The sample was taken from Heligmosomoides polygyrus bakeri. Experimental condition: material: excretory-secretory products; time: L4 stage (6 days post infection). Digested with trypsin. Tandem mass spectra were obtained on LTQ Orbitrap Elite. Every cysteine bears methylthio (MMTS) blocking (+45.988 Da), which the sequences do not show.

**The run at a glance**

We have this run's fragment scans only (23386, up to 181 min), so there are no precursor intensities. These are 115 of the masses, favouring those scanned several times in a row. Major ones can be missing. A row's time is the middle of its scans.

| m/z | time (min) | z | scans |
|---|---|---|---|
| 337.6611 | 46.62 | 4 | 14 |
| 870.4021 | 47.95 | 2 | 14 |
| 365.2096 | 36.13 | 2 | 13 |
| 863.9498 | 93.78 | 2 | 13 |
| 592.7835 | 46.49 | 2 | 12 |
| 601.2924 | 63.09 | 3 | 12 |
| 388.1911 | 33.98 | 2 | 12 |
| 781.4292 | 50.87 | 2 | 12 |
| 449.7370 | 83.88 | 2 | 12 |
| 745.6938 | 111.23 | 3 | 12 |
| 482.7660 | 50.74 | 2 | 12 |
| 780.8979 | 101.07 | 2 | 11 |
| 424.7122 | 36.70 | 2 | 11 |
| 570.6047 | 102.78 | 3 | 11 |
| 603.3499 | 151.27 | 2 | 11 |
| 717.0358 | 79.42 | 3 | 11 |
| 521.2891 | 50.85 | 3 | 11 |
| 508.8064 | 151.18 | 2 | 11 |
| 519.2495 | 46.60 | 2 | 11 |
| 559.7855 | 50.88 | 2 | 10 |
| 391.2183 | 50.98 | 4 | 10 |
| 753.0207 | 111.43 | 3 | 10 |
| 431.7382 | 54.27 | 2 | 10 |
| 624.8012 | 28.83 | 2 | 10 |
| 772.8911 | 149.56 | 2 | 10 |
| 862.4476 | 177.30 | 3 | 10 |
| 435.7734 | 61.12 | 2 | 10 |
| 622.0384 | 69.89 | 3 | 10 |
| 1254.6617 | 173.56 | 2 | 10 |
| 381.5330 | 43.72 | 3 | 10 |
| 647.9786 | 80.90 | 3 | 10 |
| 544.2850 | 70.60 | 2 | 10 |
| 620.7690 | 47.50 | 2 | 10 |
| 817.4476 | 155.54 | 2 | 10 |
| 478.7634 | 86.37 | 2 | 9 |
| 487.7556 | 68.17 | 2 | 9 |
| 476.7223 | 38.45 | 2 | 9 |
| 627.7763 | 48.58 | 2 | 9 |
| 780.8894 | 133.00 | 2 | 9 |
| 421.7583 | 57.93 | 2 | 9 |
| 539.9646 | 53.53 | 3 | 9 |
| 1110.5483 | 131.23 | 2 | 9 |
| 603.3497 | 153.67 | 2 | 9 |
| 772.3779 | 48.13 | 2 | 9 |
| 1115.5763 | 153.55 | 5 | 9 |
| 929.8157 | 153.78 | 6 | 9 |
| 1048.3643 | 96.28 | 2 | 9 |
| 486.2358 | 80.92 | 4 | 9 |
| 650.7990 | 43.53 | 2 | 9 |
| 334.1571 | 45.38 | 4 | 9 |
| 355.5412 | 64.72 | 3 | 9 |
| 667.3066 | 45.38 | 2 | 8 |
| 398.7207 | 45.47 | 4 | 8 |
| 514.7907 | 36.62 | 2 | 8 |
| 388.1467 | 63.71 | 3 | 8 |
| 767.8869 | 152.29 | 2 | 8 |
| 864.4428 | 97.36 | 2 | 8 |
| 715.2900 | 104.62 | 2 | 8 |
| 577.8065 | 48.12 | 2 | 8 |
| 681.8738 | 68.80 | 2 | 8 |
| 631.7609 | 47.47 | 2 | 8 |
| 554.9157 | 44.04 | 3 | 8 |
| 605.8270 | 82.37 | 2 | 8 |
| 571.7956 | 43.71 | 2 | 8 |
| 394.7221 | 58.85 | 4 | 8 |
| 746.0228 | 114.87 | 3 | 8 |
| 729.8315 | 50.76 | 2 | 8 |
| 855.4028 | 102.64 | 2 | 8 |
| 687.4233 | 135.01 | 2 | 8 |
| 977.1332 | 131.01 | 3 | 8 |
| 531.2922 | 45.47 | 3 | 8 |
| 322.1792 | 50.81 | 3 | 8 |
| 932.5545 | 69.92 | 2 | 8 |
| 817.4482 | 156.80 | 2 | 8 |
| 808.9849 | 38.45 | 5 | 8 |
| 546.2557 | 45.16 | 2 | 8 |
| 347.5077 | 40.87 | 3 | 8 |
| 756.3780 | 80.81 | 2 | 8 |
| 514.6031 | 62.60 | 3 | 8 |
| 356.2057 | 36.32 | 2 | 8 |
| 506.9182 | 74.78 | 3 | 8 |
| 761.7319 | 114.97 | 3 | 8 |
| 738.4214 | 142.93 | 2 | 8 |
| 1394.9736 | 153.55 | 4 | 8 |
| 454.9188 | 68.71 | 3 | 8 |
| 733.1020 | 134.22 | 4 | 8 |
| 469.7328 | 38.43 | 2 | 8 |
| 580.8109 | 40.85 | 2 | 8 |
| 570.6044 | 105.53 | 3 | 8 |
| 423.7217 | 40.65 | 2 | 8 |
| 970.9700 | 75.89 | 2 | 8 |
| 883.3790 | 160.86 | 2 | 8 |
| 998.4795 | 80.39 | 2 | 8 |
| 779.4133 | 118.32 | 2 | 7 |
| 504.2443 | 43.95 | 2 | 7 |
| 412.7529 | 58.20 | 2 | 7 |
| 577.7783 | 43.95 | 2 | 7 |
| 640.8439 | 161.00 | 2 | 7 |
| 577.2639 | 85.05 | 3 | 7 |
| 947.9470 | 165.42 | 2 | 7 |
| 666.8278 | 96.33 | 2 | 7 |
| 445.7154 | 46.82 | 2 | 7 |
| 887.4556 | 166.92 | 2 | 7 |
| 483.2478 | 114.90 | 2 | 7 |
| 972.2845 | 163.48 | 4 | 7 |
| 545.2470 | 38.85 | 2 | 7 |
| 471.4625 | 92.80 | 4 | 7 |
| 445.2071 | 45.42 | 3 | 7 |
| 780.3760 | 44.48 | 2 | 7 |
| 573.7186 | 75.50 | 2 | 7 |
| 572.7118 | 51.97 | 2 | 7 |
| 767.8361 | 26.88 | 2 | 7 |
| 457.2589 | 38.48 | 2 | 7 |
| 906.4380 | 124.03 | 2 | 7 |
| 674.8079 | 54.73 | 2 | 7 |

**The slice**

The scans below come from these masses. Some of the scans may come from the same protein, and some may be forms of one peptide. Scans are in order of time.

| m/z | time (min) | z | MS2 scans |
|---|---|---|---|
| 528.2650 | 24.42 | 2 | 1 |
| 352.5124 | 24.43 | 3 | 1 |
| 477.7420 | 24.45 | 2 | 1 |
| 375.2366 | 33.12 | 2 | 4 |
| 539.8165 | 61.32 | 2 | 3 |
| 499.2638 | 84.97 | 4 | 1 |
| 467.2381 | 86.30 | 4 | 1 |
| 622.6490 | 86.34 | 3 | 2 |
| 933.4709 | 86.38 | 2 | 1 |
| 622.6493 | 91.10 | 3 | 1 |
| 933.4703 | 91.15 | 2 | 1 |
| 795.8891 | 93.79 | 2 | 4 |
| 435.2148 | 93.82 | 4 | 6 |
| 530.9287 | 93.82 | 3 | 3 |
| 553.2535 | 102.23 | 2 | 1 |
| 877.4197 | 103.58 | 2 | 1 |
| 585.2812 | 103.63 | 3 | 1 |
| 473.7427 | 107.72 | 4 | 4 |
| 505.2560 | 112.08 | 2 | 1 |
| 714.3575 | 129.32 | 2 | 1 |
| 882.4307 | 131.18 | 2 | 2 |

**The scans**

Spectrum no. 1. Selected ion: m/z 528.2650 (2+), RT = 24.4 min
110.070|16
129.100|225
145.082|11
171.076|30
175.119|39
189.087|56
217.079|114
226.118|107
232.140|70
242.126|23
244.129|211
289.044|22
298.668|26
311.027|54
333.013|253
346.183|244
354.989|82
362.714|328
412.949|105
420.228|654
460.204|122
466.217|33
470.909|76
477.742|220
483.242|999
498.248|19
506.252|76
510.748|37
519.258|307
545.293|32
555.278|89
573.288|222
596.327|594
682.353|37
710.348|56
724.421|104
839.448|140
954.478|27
Candidates:
1) TDDKIHNGR | 0.99
Annotation: imm H at 110.070; y1 at 175.119; a2 at 189.087; b2 at 217.079; y2 at 232.140; y4(2+) at 242.126; int(DK) at 244.129; y5(2+) at 298.668; y3 at 346.183; y6(2+) at 362.714; y7(2+) at 420.228; b4 at 460.204; y4-NH3 at 466.217; y8(2+) at 477.742; y4 at 483.242; parent-H2O(2+) at 519.258; a5 at 545.293; b5-H2O at 555.278; b5 at 573.288; y5 at 596.327; a6 at 682.353; b6 at 710.348; y6 at 724.421; y7 at 839.448; y8 at 954.478

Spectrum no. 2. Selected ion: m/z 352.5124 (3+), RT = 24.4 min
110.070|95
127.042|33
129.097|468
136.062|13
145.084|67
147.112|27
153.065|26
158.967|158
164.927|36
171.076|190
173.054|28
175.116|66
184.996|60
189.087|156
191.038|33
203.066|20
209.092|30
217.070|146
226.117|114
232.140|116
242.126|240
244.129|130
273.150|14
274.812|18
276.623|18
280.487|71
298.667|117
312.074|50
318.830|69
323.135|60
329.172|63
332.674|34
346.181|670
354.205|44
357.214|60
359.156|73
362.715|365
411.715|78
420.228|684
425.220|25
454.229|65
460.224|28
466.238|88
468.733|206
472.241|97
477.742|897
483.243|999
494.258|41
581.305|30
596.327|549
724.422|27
Same neutral mass as scan 1, at another charge and at about the same time. Shared peaks include scan 1's y4, y4(2+), y5, y5(2+), y6, y6(2+), y7(2+) and y8(2+).
Candidates:
1) TDDKIHNGR | 0.99
Annotation: imm H at 110.070; y1 at 175.116; a2 at 189.087; y2 at 232.140; y4(2+) at 242.126; int(DK) at 244.129; y7(3+) at 280.487; y5(2+) at 298.667; y8(3+) at 318.830; y3 at 346.181; y6-NH3(2+) at 354.205; int(DKI) at 357.214; int(DDK) at 359.156; y6(2+) at 362.715; y7-NH3(2+) at 411.715; y7(2+) at 420.228; y8-H2O(2+) at 468.733; int(DDKI) at 472.241; y8(2+) at 477.742; y4 at 483.243; y5 at 596.327; y6 at 724.422

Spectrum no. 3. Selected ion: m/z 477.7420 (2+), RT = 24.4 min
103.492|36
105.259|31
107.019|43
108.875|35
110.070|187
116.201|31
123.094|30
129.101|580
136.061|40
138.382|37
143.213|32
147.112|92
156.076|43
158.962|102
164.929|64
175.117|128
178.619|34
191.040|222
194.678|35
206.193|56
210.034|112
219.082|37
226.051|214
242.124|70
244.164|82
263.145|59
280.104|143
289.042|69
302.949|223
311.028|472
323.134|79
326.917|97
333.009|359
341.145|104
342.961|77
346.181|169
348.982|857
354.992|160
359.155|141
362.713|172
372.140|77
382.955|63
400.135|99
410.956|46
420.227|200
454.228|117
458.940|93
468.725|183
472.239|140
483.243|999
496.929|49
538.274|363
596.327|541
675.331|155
Compared with scan 2, this peptide measures about 101.05 Da lighter. Shared peaks include scan 2's y1, y3, y4, y4(2+), y5, y6(2+) and y7(2+).
Candidates:
1) DDKIHNGR | 0.99
Annotation: imm H at 110.070; y1 at 175.117; y4(2+) at 242.124; b3-H2O at 341.145; y3 at 346.181; b3 at 359.155; y6(2+) at 362.713; y7(2+) at 420.227; b4-H2O at 454.228; b4 at 472.239; y4 at 483.243; y5 at 596.327

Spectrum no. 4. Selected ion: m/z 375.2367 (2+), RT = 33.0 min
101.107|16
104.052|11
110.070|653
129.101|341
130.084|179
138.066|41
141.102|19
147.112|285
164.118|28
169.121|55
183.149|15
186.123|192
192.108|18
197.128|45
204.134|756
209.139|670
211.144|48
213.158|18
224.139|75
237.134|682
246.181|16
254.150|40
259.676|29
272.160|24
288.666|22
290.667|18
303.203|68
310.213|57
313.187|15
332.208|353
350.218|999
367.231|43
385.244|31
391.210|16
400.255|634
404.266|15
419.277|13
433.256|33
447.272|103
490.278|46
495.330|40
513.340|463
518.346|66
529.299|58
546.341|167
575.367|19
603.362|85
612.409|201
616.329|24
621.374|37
Candidates:
1) HVIPVGK | 0.99
Annotation: imm K at 101.107; imm H at 110.070; y1-H2O at 129.101; y1-NH3 at 130.084; y1 at 147.112; int(IP-CO) at 183.149; y2-H2O at 186.123; int(PV) at 197.128; y2 at 204.134; a2 at 209.139; int(IP) at 211.144; int(VI) at 213.158; b4(2+) at 224.139; b2 at 237.134; int(PVG) at 254.150; y3 at 303.203; int(VIP) at 310.213; b3-H2O at 332.208; b3 at 350.218; int(IPVG) at 367.231; y4 at 400.255; a4 at 419.277; b4 at 447.272; y5 at 513.340; a5 at 518.346; b5 at 546.341; a6 at 575.367; b6 at 603.362; y6 at 612.409

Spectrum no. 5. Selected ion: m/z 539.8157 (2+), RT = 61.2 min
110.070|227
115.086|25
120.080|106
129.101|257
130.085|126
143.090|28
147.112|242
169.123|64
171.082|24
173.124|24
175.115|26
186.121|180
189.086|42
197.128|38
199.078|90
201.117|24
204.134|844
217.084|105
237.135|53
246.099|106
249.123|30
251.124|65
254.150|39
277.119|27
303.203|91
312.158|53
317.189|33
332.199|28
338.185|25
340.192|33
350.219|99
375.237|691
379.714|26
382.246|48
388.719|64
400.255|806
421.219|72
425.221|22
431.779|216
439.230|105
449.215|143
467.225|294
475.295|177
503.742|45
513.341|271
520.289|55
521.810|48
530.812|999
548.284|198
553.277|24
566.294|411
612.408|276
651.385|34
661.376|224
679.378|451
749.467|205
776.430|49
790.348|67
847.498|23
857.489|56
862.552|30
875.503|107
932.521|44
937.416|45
Relative to scan 4, the neutral mass is about 329.16 Da heavier. Recurring here: that scan's y1, y2, y3, y4, y5 and y6. Moved by the same mass, divided by the ion's charge: that scan's b2 to 566.294 (b5 here), b3 to 679.378 (b6 here), b4 to 776.430 (b7 here), b4(2+) to 388.719 (b7(2+) here), b5 to 875.503 (b8 here).
Candidates:
1) ESLHVIPVGK | 0.99
Annotation: imm H at 110.070; y1-H2O at 129.101; y1-NH3 at 130.085; y1 at 147.112; a2 at 189.086; int(PV) at 197.128; y2 at 204.134; b2 at 217.084; int(HV) at 237.135; int(PVG) at 254.150; y3 at 303.203; b3-H2O at 312.158; int(SLH) at 338.185; b6(2+) at 340.192; int(LHV) at 350.219; y7(2+) at 375.237; b7-H2O(2+) at 379.714; y4-H2O at 382.246; b7(2+) at 388.719; y4 at 400.255; y8(2+) at 431.779; a4 at 439.230; b4-H2O at 449.215; b4 at 467.225; y9(2+) at 475.295; y5 at 513.341; parent-H2O(2+) at 530.812; b5-H2O at 548.284; b5 at 566.294; y6 at 612.408; a6 at 651.385; b6 at 679.378; y7 at 749.467; b7 at 776.430; a8 at 847.498; b8-H2O at 857.489; y8 at 862.552; b8 at 875.503; b9 at 932.521

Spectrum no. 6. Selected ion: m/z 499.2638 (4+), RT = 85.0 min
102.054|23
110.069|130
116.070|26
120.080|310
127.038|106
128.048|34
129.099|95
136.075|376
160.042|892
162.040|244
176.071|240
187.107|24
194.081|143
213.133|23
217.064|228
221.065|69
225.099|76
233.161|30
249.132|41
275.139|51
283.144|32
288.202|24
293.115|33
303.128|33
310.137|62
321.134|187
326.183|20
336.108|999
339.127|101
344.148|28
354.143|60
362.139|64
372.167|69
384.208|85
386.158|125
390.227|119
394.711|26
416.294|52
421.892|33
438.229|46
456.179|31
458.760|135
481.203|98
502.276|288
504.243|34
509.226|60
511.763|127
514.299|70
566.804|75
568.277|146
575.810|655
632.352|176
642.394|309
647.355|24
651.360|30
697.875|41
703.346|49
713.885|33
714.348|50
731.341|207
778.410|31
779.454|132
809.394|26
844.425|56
Candidates:
1) KFYEYLFSHHPELRK | 0.99
Annotation: imm E at 102.054; imm F at 120.080; imm Y at 136.075; int(SH) at 225.099; int(YE) at 293.115; int(FSH) at 372.167; y9(3+) at 384.208; y6(2+) at 390.227; y3 at 416.294; int(YEY) at 456.179; y7(2+) at 458.760; y8(2+) at 502.276; int(FSHH) at 509.226; y9-H2O(2+) at 566.804; b4 at 568.277; y9(2+) at 575.810; y10(2+) at 632.352; y5 at 642.394; a5 at 703.346; y11(2+) at 713.885; b5 at 731.341; y12(2+) at 778.410; y6 at 779.454; b6 at 844.425

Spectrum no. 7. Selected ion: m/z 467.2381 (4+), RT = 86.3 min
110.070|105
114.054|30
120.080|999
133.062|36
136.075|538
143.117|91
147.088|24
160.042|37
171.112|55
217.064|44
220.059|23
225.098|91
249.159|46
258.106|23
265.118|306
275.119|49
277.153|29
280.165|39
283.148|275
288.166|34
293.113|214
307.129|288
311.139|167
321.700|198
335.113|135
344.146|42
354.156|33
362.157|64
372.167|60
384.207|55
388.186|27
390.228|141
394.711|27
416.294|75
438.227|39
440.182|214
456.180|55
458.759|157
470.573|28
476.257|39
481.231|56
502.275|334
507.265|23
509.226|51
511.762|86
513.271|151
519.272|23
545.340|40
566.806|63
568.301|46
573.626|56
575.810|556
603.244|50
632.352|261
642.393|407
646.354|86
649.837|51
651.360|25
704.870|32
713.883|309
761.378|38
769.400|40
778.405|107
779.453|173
Against scan 6, the neutral mass is about 128.10 Da lighter. The peaks in common include scan 6's y6(2+), y7(2+), y8(2+), y9(2+), y9(3+), y10(2+), y11(2+) and y12(2+). Moved by the same mass: that scan's b4 to 440.182 (b3 here), b5 to 603.244 (b4 here).
Candidates:
1) FYEYLFSHHPELRK | 0.99
Annotation: imm H at 110.070; imm F at 120.080; imm Y at 136.075; int(SH) at 225.098; int(YL-CO) at 249.159; int(YE-CO) at 265.118; int(YL) at 277.153; a2 at 283.148; int(YE) at 293.113; b2 at 311.139; y5(2+) at 321.700; int(SHH-H2O) at 344.146; int(FSH-H2O) at 354.156; int(SHH) at 362.157; int(FSH) at 372.167; y9(3+) at 384.207; y6(2+) at 390.228; y3 at 416.294; b3 at 440.182; int(YEY) at 456.180; y7(2+) at 458.759; y11(3+) at 476.257; y8(2+) at 502.275; int(FSHH) at 509.226; y12(3+) at 519.272; y4 at 545.340; y9-H2O(2+) at 566.806; y13(3+) at 573.626; y9(2+) at 575.810; b4 at 603.244; y10(2+) at 632.352; y5 at 642.393; y11(2+) at 713.883; y12-H2O(2+) at 769.400; y12(2+) at 778.405; y6 at 779.453

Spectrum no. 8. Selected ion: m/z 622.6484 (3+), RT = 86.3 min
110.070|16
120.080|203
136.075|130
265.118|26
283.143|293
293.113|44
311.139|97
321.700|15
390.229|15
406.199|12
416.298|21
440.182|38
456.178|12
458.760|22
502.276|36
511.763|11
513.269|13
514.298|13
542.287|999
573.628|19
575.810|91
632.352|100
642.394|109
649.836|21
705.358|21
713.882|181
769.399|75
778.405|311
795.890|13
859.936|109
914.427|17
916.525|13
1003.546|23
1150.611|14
The same neutral mass as scan 7, at another charge and at about the same time. Recurring here: that scan's y6(2+), y7(2+), y8(2+), y9(2+), y10(2+), y11(2+), y12(2+) and y13(3+).
Candidates:
1) FYEYLFSHHPELRK | 0.99
Annotation: imm H at 110.070; imm F at 120.080; imm Y at 136.075; int(YE-CO) at 265.118; a2 at 283.143; int(YE) at 293.113; b2 at 311.139; y5(2+) at 321.700; y6(2+) at 390.229; int(EYL) at 406.199; y3 at 416.298; b3 at 440.182; int(YEY) at 456.178; y7(2+) at 458.760; y8(2+) at 502.276; y13(3+) at 573.628; y9(2+) at 575.810; y10(2+) at 632.352; y5 at 642.394; y11(2+) at 713.882; y12-H2O(2+) at 769.399; y12(2+) at 778.405; y13(2+) at 859.936; y8 at 1003.546; y9 at 1150.611

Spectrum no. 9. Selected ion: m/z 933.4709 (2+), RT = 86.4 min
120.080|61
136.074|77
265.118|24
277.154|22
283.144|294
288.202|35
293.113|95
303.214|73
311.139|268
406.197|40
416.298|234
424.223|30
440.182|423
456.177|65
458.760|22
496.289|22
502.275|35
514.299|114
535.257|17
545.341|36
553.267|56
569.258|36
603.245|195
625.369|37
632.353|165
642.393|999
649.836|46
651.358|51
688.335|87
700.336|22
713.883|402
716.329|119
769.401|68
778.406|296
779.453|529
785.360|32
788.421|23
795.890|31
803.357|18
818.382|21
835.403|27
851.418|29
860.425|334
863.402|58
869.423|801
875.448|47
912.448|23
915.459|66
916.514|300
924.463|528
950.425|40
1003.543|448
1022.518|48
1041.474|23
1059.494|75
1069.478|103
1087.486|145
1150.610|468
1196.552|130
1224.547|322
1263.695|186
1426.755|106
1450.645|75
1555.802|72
Same neutral mass as scan 8, in a different charge state and at about the same time. Shared peaks include that scan's y5, y7(2+), y8, y8(2+), y9, y10(2+), y11(2+) and y12(2+).
Candidates:
1) FYEYLFSHHPELRK | 0.99
Annotation: imm F at 120.080; imm Y at 136.074; int(YE-CO) at 265.118; int(YL) at 277.154; a2 at 283.144; int(YE) at 293.113; y2 at 303.214; b2 at 311.139; int(EYL) at 406.197; y3 at 416.298; int(YLF) at 424.223; b3 at 440.182; int(YEY) at 456.177; y7(2+) at 458.760; int(PELR) at 496.289; y8(2+) at 502.275; y4 at 545.341; int(EYLF) at 553.267; int(YEYL) at 569.258; b4 at 603.245; y5-NH3 at 625.369; y10(2+) at 632.353; y5 at 642.393; a5 at 688.335; y11(2+) at 713.883; b5 at 716.329; y12-H2O(2+) at 769.401; y12(2+) at 778.406; y6 at 779.453; a6 at 835.403; b13-H2O(2+) at 851.418; b13(2+) at 860.425; b6 at 863.402; y7 at 916.514; parent-H2O(2+) at 924.463; b7 at 950.425; y8 at 1003.543; a8 at 1059.494; b8-H2O at 1069.478; b8 at 1087.486; y9 at 1150.610; a9 at 1196.552; b9 at 1224.547; y10 at 1263.695; y11 at 1426.755; b11 at 1450.645; y12 at 1555.802

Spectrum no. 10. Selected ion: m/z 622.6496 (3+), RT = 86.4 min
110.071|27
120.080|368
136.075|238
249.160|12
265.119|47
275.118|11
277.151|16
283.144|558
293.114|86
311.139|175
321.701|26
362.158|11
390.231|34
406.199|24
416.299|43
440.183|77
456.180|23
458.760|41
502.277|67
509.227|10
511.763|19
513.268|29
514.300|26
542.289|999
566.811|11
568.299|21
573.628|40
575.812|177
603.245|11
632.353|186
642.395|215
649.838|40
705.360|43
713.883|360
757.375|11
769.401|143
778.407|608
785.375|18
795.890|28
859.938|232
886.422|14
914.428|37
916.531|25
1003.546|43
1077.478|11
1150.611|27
Same neutral mass as scan 9, at another charge and at about the same time. The peaks in common include scan 9's y5, y7(2+), y8, y8(2+), y9, y10(2+), y11(2+) and y12(2+).
Candidates:
1) FYEYLFSHHPELRK | 0.99
Annotation: imm H at 110.071; imm F at 120.080; imm Y at 136.075; int(YE-CO) at 265.119; a2 at 283.144; int(YE) at 293.114; b2 at 311.139; y5(2+) at 321.701; int(SHH) at 362.158; y6(2+) at 390.231; int(EYL) at 406.199; y3 at 416.299; b3 at 440.183; int(YEY) at 456.180; y7(2+) at 458.760; y8(2+) at 502.277; int(FSHH) at 509.227; y9-H2O(2+) at 566.811; y13(3+) at 573.628; y9(2+) at 575.812; b4 at 603.245; y10(2+) at 632.353; y5 at 642.395; y11(2+) at 713.883; y12-H2O(2+) at 769.401; y12(2+) at 778.407; y13(2+) at 859.938; y8 at 1003.546; y9 at 1150.611

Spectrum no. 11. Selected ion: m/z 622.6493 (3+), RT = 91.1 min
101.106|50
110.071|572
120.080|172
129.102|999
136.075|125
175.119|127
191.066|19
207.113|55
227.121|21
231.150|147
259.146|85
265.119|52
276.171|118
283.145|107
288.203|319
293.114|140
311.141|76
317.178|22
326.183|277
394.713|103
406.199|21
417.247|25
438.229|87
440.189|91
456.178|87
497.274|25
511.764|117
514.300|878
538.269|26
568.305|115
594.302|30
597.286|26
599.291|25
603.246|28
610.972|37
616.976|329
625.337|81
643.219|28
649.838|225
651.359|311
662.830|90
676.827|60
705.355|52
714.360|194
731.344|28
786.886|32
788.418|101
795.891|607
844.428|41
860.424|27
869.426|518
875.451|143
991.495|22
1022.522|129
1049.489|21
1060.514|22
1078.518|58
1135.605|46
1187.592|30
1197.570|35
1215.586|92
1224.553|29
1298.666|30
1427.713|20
Against scan 6, this peptide measures about 128.10 Da lighter. The peaks in common include that scan's b5 and b6. Moved by the same mass, divided by the ion's charge: that scan's y5 to 514.300 (y4 here), y6 to 651.359 (y5 here), y6(2+) to 326.183 (y5(2+) here), y7(2+) to 394.713 (y6(2+) here), y8(2+) to 438.229 (y7(2+) here).
Candidates:
1) KFYEYLFSHHPELR | 0.99
Annotation: a1 at 101.106; imm H at 110.071; imm F at 120.080; imm Y at 136.075; y1 at 175.119; b2-NH3 at 259.146; int(YE-CO) at 265.119; b2 at 276.171; int(FY-CO) at 283.145; y2 at 288.203; int(YE) at 293.114; int(FY) at 311.141; y5-H2O(2+) at 317.178; y5(2+) at 326.183; y6(2+) at 394.713; int(EYL) at 406.199; y3 at 417.247; y7(2+) at 438.229; int(YEY) at 456.178; y4-NH3 at 497.274; y8(2+) at 511.764; y4 at 514.300; y9(2+) at 568.305; b9-H2O(2+) at 599.291; int(FYEY) at 603.246; parent-NH3(3+) at 616.976; y10(2+) at 649.838; y5 at 651.359; b10(2+) at 676.827; y11-H2O(2+) at 705.355; y11(2+) at 714.360; b5 at 731.344; y12-H2O(2+) at 786.886; y6 at 788.418; y12(2+) at 795.891; b6 at 844.428; y13-H2O(2+) at 860.424; y13(2+) at 869.426; y7 at 875.451; b7 at 991.495; y8 at 1022.522; b8-H2O at 1060.514; b8 at 1078.518; y9 at 1135.605; a9 at 1187.592; b9-H2O at 1197.570; b9 at 1215.586; y10 at 1298.666; y11 at 1427.713

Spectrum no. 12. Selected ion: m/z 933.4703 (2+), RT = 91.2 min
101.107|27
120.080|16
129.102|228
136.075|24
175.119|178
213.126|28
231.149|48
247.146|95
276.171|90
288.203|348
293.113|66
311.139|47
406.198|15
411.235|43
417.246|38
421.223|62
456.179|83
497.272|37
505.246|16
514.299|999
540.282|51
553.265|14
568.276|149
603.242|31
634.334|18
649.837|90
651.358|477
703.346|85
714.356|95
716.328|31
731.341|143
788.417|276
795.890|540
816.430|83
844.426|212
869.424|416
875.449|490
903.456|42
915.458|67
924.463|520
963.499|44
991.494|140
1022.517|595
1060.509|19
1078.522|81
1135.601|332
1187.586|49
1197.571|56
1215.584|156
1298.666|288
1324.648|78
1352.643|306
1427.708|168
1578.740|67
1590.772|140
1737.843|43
Same neutral mass as scan 11, in a different charge state and at about the same time. The peaks in common include that scan's y8, y9, y10, y10(2+), y11, y11(2+), y12(2+) and y13(2+).
Candidates:
1) KFYEYLFSHHPELR | 0.99
Annotation: a1 at 101.107; imm F at 120.080; imm Y at 136.075; y1 at 175.119; b2 at 276.171; y2 at 288.203; int(YE) at 293.113; int(FY) at 311.139; int(EYL) at 406.198; a3 at 411.235; y3 at 417.246; b3-H2O at 421.223; int(YEY) at 456.179; y4-NH3 at 497.272; y4 at 514.299; a4 at 540.282; int(EYLF) at 553.265; b4 at 568.276; int(FYEY) at 603.242; y5-NH3 at 634.334; y10(2+) at 649.837; y5 at 651.358; a5 at 703.346; y11(2+) at 714.356; b5 at 731.341; y6 at 788.417; y12(2+) at 795.890; a6 at 816.430; b6 at 844.426; y13(2+) at 869.424; y7 at 875.449; parent-H2O(2+) at 924.463; a7 at 963.499; b7 at 991.494; y8 at 1022.517; b8-H2O at 1060.509; b8 at 1078.522; y9 at 1135.601; a9 at 1187.586; b9-H2O at 1197.571; b9 at 1215.584; y10 at 1298.666; a10 at 1324.648; b10 at 1352.643; y11 at 1427.708; b12 at 1578.740; y12 at 1590.772; y13 at 1737.843

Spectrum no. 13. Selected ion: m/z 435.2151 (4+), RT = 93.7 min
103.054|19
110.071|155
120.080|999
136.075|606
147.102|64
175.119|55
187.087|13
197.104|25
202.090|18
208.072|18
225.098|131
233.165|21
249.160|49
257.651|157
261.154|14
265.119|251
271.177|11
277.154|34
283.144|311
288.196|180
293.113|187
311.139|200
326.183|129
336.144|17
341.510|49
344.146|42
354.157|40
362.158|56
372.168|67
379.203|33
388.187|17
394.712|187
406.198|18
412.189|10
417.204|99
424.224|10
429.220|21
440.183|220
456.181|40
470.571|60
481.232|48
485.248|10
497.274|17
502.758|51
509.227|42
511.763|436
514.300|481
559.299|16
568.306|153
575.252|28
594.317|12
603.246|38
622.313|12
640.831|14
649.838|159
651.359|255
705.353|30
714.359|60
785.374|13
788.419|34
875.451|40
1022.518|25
Against scan 7, the neutral mass is about 128.09 Da lighter. Shared peaks include scan 7's b2, b3 and b4. Moved by the same mass, divided by the ion's charge: that scan's y5 to 514.300 (y4 here), y5(2+) to 257.651 (y4(2+) here), y6 to 651.359 (y5 here), y6(2+) to 326.183 (y5(2+) here), y7(2+) to 394.712 (y6(2+) here).
Candidates:
1) FYEYLFSHHPELR | 0.99
Annotation: imm H at 110.071; imm F at 120.080; imm Y at 136.075; y1 at 175.119; int(SH-CO) at 197.104; int(SH) at 225.098; int(YL-CO) at 249.160; y4(2+) at 257.651; int(YE-CO) at 265.119; y2-NH3 at 271.177; int(YL) at 277.154; a2 at 283.144; int(YE) at 293.113; b2 at 311.139; y5(2+) at 326.183; y8(3+) at 341.510; int(SHH-H2O) at 344.146; int(FSH-H2O) at 354.157; int(SHH) at 362.158; int(FSH) at 372.168; y9(3+) at 379.203; int(EYL-H2O) at 388.187; y6(2+) at 394.712; int(EYL) at 406.198; a3 at 412.189; int(YLF) at 424.224; y7-H2O(2+) at 429.220; b3 at 440.183; int(YEY) at 456.181; int(LFSH) at 485.248; y4-NH3 at 497.274; y8-H2O(2+) at 502.758; int(FSHH) at 509.227; y8(2+) at 511.763; y4 at 514.300; y9-H2O(2+) at 559.299; y9(2+) at 568.306; a4 at 575.252; b4 at 603.246; y10-H2O(2+) at 640.831; y10(2+) at 649.838; y5 at 651.359; y11-H2O(2+) at 705.353; y11(2+) at 714.359; y6 at 788.419; y7 at 875.451; y8 at 1022.518

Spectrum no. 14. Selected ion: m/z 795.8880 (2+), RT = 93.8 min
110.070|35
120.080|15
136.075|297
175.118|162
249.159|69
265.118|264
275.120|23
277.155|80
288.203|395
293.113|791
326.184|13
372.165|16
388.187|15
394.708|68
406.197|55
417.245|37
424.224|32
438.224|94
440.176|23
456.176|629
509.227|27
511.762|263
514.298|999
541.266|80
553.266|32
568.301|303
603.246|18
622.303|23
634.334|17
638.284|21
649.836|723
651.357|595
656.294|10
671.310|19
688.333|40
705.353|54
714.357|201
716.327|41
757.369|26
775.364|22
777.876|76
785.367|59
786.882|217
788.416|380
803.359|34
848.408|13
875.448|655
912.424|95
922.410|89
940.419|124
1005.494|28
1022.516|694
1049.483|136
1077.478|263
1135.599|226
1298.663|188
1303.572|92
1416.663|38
Relative to scan 13, the neutral mass is about 147.07 Da lighter. The peaks in common include scan 13's y6, y6(2+), y7, y8, y8(2+), y9(2+), y10(2+) and y11(2+). Shifted by that mass: that scan's b3 to 293.113 (b2 here), b4 to 456.176 (b3 here).
Candidates:
1) YEYLFSHHPELR | 0.99
Annotation: imm H at 110.070; imm F at 120.080; imm Y at 136.075; y1 at 175.118; int(YL-CO) at 249.159; a2 at 265.118; int(YL) at 277.155; y2 at 288.203; b2 at 293.113; int(FSH) at 372.165; int(EYL-H2O) at 388.187; y6(2+) at 394.708; int(EYL) at 406.197; y3 at 417.245; int(YLF) at 424.224; y7(2+) at 438.224; b3 at 456.176; int(FSHH) at 509.227; y8(2+) at 511.762; y4 at 514.298; int(EYLF) at 553.266; y9(2+) at 568.301; y5-NH3 at 634.334; y10(2+) at 649.836; y5 at 651.357; a5 at 688.333; y11-H2O(2+) at 705.353; y11(2+) at 714.357; b5 at 716.327; a6 at 775.364; parent-H2O(2+) at 786.882; y6 at 788.416; b6 at 803.359; y7 at 875.448; a7 at 912.424; b7-H2O at 922.410; b7 at 940.419; y8-NH3 at 1005.494; y8 at 1022.516; a8 at 1049.483; b8 at 1077.478; y9 at 1135.599; y10 at 1298.663; b10 at 1303.572; b11 at 1416.663

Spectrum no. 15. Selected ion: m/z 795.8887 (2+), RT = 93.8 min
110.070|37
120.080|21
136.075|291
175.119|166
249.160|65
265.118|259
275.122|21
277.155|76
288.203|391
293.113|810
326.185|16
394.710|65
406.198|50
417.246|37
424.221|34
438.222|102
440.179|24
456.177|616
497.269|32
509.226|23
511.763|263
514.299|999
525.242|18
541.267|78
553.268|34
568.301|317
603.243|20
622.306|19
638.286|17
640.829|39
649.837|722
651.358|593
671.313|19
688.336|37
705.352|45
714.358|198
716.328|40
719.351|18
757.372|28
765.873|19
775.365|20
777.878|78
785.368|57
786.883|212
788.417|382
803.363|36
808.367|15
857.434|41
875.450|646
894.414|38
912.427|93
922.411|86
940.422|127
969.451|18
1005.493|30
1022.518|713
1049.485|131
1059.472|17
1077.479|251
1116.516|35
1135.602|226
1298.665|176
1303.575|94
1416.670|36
Same precursor as scan 14 and at about the same time. Recurring here: that scan's y7, y8, y8(2+), y9, y9(2+), y10, y10(2+) and y11(2+).
Candidates:
1) YEYLFSHHPELR | 0.99
Annotation: imm H at 110.070; imm F at 120.080; imm Y at 136.075; y1 at 175.119; int(YL-CO) at 249.160; a2 at 265.118; int(YL) at 277.155; y2 at 288.203; b2 at 293.113; y6(2+) at 394.710; int(EYL) at 406.198; y3 at 417.246; int(YLF) at 424.221; b3 at 456.177; y4-NH3 at 497.269; int(FSHH) at 509.226; y8(2+) at 511.763; y4 at 514.299; int(EYLF) at 553.268; y9(2+) at 568.301; y10-H2O(2+) at 640.829; y10(2+) at 649.837; y5 at 651.358; a5 at 688.336; y11-H2O(2+) at 705.352; y11(2+) at 714.358; b5 at 716.328; a6 at 775.365; parent-H2O(2+) at 786.883; y6 at 788.417; b6 at 803.363; y7-H2O at 857.434; y7 at 875.450; a7 at 912.427; b7-H2O at 922.411; b7 at 940.422; y8-NH3 at 1005.493; y8 at 1022.518; a8 at 1049.485; b8-H2O at 1059.472; b8 at 1077.479; y9 at 1135.602; y10 at 1298.665; b10 at 1303.575; b11 at 1416.670

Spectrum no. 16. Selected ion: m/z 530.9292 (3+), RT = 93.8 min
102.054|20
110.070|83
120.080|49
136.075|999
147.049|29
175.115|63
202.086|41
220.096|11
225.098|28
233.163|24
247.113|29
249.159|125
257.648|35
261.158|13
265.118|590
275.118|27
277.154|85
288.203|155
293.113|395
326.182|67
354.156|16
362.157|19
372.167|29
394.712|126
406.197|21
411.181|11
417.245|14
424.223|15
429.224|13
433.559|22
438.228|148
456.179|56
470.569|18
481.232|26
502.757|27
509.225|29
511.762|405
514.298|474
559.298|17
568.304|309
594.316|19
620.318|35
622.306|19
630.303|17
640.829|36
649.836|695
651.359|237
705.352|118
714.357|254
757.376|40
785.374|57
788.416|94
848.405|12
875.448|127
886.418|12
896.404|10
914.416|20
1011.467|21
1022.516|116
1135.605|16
Same neutral mass as scan 15, in a different charge state and at about the same time. The peaks in common include that scan's y6(2+), y7, y8, y8(2+), y9, y9(2+), y10(2+) and y11(2+).
Candidates:
1) YEYLFSHHPELR | 0.99
Annotation: imm E at 102.054; imm H at 110.070; imm F at 120.080; imm Y at 136.075; int(SH) at 225.098; int(LF-CO) at 233.163; int(YL-CO) at 249.159; int(LF) at 261.158; a2 at 265.118; int(YL) at 277.154; y2 at 288.203; b2 at 293.113; y5(2+) at 326.182; int(FSH-H2O) at 354.156; int(SHH) at 362.157; int(FSH) at 372.167; y6(2+) at 394.712; int(EYL) at 406.197; y3 at 417.245; int(YLF) at 424.223; y7-H2O(2+) at 429.224; y10(3+) at 433.559; y7(2+) at 438.228; b3 at 456.179; y8-H2O(2+) at 502.757; int(FSHH) at 509.225; y8(2+) at 511.762; y4 at 514.298; y9-H2O(2+) at 559.298; y9(2+) at 568.304; y10-H2O(2+) at 640.829; y10(2+) at 649.836; y5 at 651.359; y11-H2O(2+) at 705.352; y11(2+) at 714.357; y6 at 788.416; y7 at 875.448; y8 at 1022.516; y9 at 1135.605

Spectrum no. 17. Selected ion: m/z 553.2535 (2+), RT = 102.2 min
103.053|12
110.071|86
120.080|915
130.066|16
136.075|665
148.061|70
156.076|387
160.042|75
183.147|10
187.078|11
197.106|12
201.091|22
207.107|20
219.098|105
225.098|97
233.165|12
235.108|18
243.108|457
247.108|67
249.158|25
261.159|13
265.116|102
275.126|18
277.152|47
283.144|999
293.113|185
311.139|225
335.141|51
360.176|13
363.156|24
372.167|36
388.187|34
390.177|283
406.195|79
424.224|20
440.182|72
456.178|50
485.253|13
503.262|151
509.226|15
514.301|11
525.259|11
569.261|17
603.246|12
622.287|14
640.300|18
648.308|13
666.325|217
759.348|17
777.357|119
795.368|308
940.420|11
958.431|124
Compared with scan 13, this peptide measures about 632.34 Da lighter. Shared peaks include that scan's b2, b3 and b4. Shifted by that mass: scan 13's y6 to 156.076 (y1 here), y7 to 243.108 (y2 here), y8 to 390.177 (y3 here).
Candidates:
1) FYEYLFSH | 0.99
Annotation: imm H at 110.071; imm F at 120.080; imm Y at 136.075; y1 at 156.076; y2-H2O at 225.098; int(LF-CO) at 233.165; int(FS) at 235.108; y2 at 243.108; int(YL-CO) at 249.158; int(LF) at 261.159; int(YE-CO) at 265.116; int(YL) at 277.152; a2 at 283.144; int(YE) at 293.113; b2 at 311.139; y3-H2O at 372.167; int(EYL-H2O) at 388.187; y3 at 390.177; int(EYL) at 406.195; int(YLF) at 424.224; b3 at 440.182; int(YEY) at 456.178; y4-H2O at 485.253; y4 at 503.262; int(YEYL) at 569.261; b4 at 603.246; y5-H2O at 648.308; y5 at 666.325; y6-H2O at 777.357; y6 at 795.368; y7-H2O at 940.420; y7 at 958.431

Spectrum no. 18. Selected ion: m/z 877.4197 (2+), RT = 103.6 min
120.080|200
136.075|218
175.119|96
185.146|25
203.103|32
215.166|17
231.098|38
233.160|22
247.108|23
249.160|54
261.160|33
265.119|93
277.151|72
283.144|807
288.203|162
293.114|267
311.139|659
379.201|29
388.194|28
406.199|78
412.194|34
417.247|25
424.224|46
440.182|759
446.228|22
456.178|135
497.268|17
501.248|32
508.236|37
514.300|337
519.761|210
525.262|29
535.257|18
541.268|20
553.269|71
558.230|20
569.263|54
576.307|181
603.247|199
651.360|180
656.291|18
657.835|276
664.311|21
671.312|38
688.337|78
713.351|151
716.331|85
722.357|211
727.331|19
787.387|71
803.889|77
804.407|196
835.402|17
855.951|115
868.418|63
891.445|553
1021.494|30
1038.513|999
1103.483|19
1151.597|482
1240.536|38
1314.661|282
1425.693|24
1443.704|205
Compared with scan 13, this peptide measures about 15.99 Da heavier. The peaks in common include that scan's b2, b3, b4, y1, y4 and y5. Shifted by that mass, divided by the ion's charge: that scan's y6 to 804.407, y7 to 891.445, y8 to 1038.513, y8(2+) to 519.761, y9(2+) to 576.307.
Candidates:
1) FYEYLFSH[Oxidation]HPELR | 0.90
Annotation: imm F at 120.080; imm Y at 136.075; y1 at 175.119; int(LF) at 261.160; int(YE-CO) at 265.119; a2 at 283.144; y2 at 288.203; int(YE) at 293.114; b2 at 311.139; int(EYL) at 406.199; y3 at 417.247; int(YLF) at 424.224; b3 at 440.182; y7(2+) at 446.228; int(YEY) at 456.178; y4-NH3 at 497.268; int(LFSH[Oxidation]) at 501.248; y4 at 514.300; y8(2+) at 519.761; int(EYLF) at 553.269; int(YEYL) at 569.263; y9(2+) at 576.307; b4 at 603.247; y5 at 651.360; y10(2+) at 657.835; a5 at 688.337; y11-H2O(2+) at 713.351; b5 at 716.331; y11(2+) at 722.357; y6-NH3 at 787.387; y12(2+) at 803.889; y6 at 804.407; parent-H2O(2+) at 868.418; y7 at 891.445; y8-NH3 at 1021.494; y8 at 1038.513; b8 at 1103.483; y9 at 1151.597; b9 at 1240.536; y10 at 1314.661; y11-H2O at 1425.693; y11 at 1443.704

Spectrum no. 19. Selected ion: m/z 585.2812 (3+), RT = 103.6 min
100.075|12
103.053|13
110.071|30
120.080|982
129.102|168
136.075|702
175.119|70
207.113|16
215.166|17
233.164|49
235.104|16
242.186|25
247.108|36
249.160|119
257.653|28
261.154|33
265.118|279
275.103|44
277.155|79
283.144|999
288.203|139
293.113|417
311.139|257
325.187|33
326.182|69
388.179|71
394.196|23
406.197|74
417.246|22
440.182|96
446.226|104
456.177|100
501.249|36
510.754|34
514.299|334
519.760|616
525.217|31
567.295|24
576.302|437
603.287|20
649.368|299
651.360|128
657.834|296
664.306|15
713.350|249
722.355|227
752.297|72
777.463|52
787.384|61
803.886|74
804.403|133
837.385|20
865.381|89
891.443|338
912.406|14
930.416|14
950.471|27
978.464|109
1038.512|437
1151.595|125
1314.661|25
The same neutral mass as scan 18, in a different charge state and at about the same time. Shared peaks include scan 18's y8, y8(2+), y9, y9(2+), y10, y10(2+), y11(2+) and y12(2+).
Candidates:
1) FYEYLFSH[Oxidation]HPELR | 0.75
Annotation: imm H at 110.071; imm F at 120.080; imm Y at 136.075; y1 at 175.119; int(YL-CO) at 249.160; y4(2+) at 257.653; int(YE-CO) at 265.118; int(YE-H2O) at 275.103; int(YL) at 277.155; a2 at 283.144; y2 at 288.203; int(YE) at 293.113; b2 at 311.139; y5(2+) at 326.182; y6-NH3(2+) at 394.196; int(EYL) at 406.197; y3 at 417.246; b3 at 440.182; y7(2+) at 446.226; int(YEY) at 456.177; int(LFSH[Oxidation]) at 501.249; y8-H2O(2+) at 510.754; y4 at 514.299; y8(2+) at 519.760; int(FSH[Oxidation]H) at 525.217; y9-H2O(2+) at 567.295; y9(2+) at 576.302; y5 at 651.360; y10(2+) at 657.834; y11-H2O(2+) at 713.350; y11(2+) at 722.355; y6-NH3 at 787.384; y12(2+) at 803.886; y7 at 891.443; y8 at 1038.512; y9 at 1151.595; y10 at 1314.661

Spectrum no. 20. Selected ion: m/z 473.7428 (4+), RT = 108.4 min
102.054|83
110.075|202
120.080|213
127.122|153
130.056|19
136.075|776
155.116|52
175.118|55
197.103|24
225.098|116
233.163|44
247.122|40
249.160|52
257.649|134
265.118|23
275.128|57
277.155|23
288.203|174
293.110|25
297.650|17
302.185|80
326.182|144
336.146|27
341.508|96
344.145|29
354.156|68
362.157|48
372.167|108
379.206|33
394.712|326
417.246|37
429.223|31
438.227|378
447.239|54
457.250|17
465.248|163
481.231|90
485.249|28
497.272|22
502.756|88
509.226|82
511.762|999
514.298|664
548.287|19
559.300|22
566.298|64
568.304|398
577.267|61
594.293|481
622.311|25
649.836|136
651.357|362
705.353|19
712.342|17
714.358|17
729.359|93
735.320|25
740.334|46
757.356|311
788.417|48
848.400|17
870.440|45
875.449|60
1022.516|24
Relative to scan 11, the neutral mass is about 26.02 Da heavier. The peaks in common include scan 11's y6(2+), y7, y7(2+), y8, y8(2+), y9(2+), y10(2+) and y11(2+). Shifted by that mass: scan 11's b2 to 302.185, b5 to 757.356, b6 to 870.440.
Candidates:
1) [Delta:H(2)C(2)]-KFYEYLFSHHPELR | 0.90
Annotation: imm E at 102.054; imm F at 120.080; a1 at 127.122; imm Y at 136.075; b1 at 155.116; y1 at 175.118; int(SH-CO) at 197.103; int(SH) at 225.098; int(YL-CO) at 249.160; y4(2+) at 257.649; int(YL) at 277.155; y2 at 288.203; b4(2+) at 297.650; b2 at 302.185; y5(2+) at 326.182; y8(3+) at 341.508; int(SHH-H2O) at 344.145; int(FSH-H2O) at 354.156; int(SHH) at 362.157; int(FSH) at 372.167; y9(3+) at 379.206; y6(2+) at 394.712; y3 at 417.246; y7-H2O(2+) at 429.223; y7(2+) at 438.227; b3-H2O at 447.239; b3 at 465.248; int(LFSH) at 485.249; y4-NH3 at 497.272; y8-H2O(2+) at 502.756; int(FSHH) at 509.226; y8(2+) at 511.762; y4 at 514.298; y9-H2O(2+) at 559.300; a4 at 566.298; y9(2+) at 568.304; b4-NH3 at 577.267; b4 at 594.293; y10(2+) at 649.836; y5 at 651.357; y11-H2O(2+) at 705.353; y11(2+) at 714.358; b11-H2O(2+) at 729.359; b5-NH3 at 740.334; b5 at 757.356; y6 at 788.417; b6 at 870.440; y7 at 875.449; y8 at 1022.516

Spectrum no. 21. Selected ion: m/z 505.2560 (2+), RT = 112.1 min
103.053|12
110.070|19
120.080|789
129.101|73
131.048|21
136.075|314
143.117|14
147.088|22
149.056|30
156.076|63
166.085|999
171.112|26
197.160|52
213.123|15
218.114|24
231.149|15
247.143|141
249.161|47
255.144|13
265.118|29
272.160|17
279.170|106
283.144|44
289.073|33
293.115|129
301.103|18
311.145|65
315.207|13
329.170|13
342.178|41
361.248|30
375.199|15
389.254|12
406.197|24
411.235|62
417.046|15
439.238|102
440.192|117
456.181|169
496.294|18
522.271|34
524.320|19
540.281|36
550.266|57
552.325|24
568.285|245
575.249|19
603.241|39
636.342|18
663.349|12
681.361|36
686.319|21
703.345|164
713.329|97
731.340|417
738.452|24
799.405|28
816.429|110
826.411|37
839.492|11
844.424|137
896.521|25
Relative to scan 12, the neutral mass is about 856.43 Da lighter. The peaks in common include that scan's b4, b5 and b6. Moved by the same mass: that scan's y8 to 166.085 (y1 here), y9 to 279.170 (y2 here).
Candidates:
1) KFYEYLF | 0.90
Annotation: imm F at 120.080; imm Y at 136.075; y1 at 166.085; int(YE-CO) at 265.118; y2 at 279.170; int(YE) at 293.115; int(EYL) at 406.197; a3 at 411.235; b3 at 439.238; a4 at 540.281; b4-H2O at 550.266; b4 at 568.285; int(FYEY) at 603.241; a5 at 703.345; b5-H2O at 713.329; b5 at 731.340; a6 at 816.429; b6-H2O at 826.411; b6 at 844.424

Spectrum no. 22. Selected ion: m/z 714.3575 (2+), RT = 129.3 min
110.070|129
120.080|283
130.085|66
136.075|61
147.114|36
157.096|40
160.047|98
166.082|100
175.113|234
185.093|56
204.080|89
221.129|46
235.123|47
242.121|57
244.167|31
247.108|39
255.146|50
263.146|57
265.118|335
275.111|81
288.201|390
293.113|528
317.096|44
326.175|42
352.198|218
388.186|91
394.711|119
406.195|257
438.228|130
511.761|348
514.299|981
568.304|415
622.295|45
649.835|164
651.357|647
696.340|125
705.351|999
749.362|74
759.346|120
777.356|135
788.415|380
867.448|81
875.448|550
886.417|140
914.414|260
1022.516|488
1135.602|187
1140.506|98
Relative to scan 14, this peptide measures about 163.06 Da lighter. Recurring here: scan 14's y6(2+), y7, y7(2+), y8, y8(2+), y9, y9(2+) and y10(2+). Moved by the same mass: that scan's b3 to 293.113 (b2 here), b7 to 777.356 (b6 here), b8 to 914.414 (b7 here), b10 to 1140.506 (b9 here).
Candidates:
1) EYLFSHHPELR | 0.99
Annotation: imm H at 110.070; imm F at 120.080; imm Y at 136.075; a2 at 265.118; y2 at 288.201; b2 at 293.113; b3-H2O at 388.186; y6(2+) at 394.711; b3 at 406.195; y7(2+) at 438.228; y8(2+) at 511.761; y4 at 514.299; y9(2+) at 568.304; y10(2+) at 649.835; y5 at 651.357; parent-H2O(2+) at 705.351; a6 at 749.362; b6-H2O at 759.346; b6 at 777.356; y6 at 788.415; y7 at 875.448; a7 at 886.417; b7 at 914.414; y8 at 1022.516; y9 at 1135.602; b9 at 1140.506

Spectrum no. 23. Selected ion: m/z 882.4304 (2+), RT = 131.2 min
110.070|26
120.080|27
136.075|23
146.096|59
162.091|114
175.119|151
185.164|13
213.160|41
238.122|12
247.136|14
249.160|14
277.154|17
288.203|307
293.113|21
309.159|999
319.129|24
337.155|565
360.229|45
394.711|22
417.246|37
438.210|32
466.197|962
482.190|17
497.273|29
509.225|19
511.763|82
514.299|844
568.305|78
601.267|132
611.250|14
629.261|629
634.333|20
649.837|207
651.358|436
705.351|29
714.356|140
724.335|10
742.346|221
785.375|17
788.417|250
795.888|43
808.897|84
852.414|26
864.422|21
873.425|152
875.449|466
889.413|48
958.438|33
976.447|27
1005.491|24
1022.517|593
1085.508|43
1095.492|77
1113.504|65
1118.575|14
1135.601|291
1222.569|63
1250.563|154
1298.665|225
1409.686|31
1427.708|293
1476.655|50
Against scan 13, this peptide measures about 26.01 Da heavier. Shared peaks include scan 13's y6, y6(2+), y7, y8, y8(2+), y9(2+), y10(2+) and y11(2+). Shifted by that mass: that scan's b2 to 337.155, b3 to 466.197, b4 to 629.261.
Candidates:
1) [Delta:H(2)C(2)]-FYEYLFSHHPELR | 0.90
Annotation: imm H at 110.070; imm F at 120.080; imm Y at 136.075; a1 at 146.096; y1 at 175.119; int(YL-CO) at 249.160; int(YL) at 277.154; y2 at 288.203; int(YE) at 293.113; a2 at 309.159; b2 at 337.155; y6(2+) at 394.711; y3 at 417.246; b3 at 466.197; y4-NH3 at 497.273; int(FSHH) at 509.225; y8(2+) at 511.763; y4 at 514.299; y9(2+) at 568.305; a4 at 601.267; b4-H2O at 611.250; b4 at 629.261; y5-NH3 at 634.333; y10(2+) at 649.837; y5 at 651.358; y11-H2O(2+) at 705.351; y11(2+) at 714.356; b5-H2O at 724.335; b5 at 742.346; y6 at 788.417; y12(2+) at 795.888; parent-H2O(2+) at 873.425; y7 at 875.449; b6 at 889.413; b7-H2O at 958.438; b7 at 976.447; y8-NH3 at 1005.491; y8 at 1022.517; a8 at 1085.508; b8-H2O at 1095.492; b8 at 1113.504; y9-NH3 at 1118.575; y9 at 1135.601; a9 at 1222.569; b9 at 1250.563; y10 at 1298.665; y11-H2O at 1409.686; y11 at 1427.708; b11 at 1476.655

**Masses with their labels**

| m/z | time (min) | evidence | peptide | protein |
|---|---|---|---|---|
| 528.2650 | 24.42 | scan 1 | TDDKIHNGR | GLOBIN domain-containing protein (A0A183FC19) |
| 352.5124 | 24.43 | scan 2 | TDDKIHNGR | GLOBIN domain-containing protein (A0A183FC19) |
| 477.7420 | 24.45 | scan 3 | DDKIHNGR | GLOBIN domain-containing protein (A0A183FC19) |
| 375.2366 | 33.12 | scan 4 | HVIPVGK | GLOBIN domain-containing protein (A0A183FC19) |
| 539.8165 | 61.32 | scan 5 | ESLHVIPVGK | GLOBIN domain-containing protein (A0A183FC19) |
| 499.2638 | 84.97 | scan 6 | KFYEYLFSHHPELRK | GLOBIN domain-containing protein (A0A183FC19) |
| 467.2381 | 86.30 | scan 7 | FYEYLFSHHPELRK | GLOBIN domain-containing protein (A0A183FC19) |
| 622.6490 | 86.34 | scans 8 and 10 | FYEYLFSHHPELRK | GLOBIN domain-containing protein (A0A183FC19) |
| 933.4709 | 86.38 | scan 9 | FYEYLFSHHPELRK | GLOBIN domain-containing protein (A0A183FC19) |
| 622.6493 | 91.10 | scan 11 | KFYEYLFSHHPELR | GLOBIN domain-containing protein (A0A183FC19) |
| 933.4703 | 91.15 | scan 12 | KFYEYLFSHHPELR | GLOBIN domain-containing protein (A0A183FC19) |
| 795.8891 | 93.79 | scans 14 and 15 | YEYLFSHHPELR | GLOBIN domain-containing protein (A0A183FC19) |
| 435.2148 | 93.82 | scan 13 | FYEYLFSHHPELR | GLOBIN domain-containing protein (A0A183FC19) |
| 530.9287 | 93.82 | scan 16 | YEYLFSHHPELR | GLOBIN domain-containing protein (A0A183FC19) |
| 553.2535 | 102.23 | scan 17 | FYEYLFSH | GLOBIN domain-containing protein (A0A183FC19) |
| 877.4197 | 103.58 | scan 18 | FYEYLFSH[Oxidation]HPELR | GLOBIN domain-containing protein (A0A183FC19) |
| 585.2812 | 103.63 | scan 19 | FYEYLFSH[Oxidation]HPELR (uncertain) | GLOBIN domain-containing protein (A0A183FC19), if the peptide is right |
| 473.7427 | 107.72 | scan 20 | [Delta:H(2)C(2)]-KFYEYLFSHHPELR | GLOBIN domain-containing protein (A0A183FC19) |
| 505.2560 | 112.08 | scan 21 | KFYEYLF | GLOBIN domain-containing protein (A0A183FC19) |
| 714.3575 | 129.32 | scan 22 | EYLFSHHPELR | GLOBIN domain-containing protein (A0A183FC19) |
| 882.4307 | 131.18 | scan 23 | [Delta:H(2)C(2)]-FYEYLFSHHPELR | GLOBIN domain-containing protein (A0A183FC19) |

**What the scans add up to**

- Scans 1, 2, 3, 4, 5, 6, 7, 8, 9, 10, 11, 12, 13, 14, 15, 16, 17, 18, 20, 21, 22 and 23: 12 peptides of GLOBIN domain-containing protein (HPBE_LOCUS3712, A0A183FC19). These scans cover residues 12-45 of its 158 residues. Scan 19 may belong here too.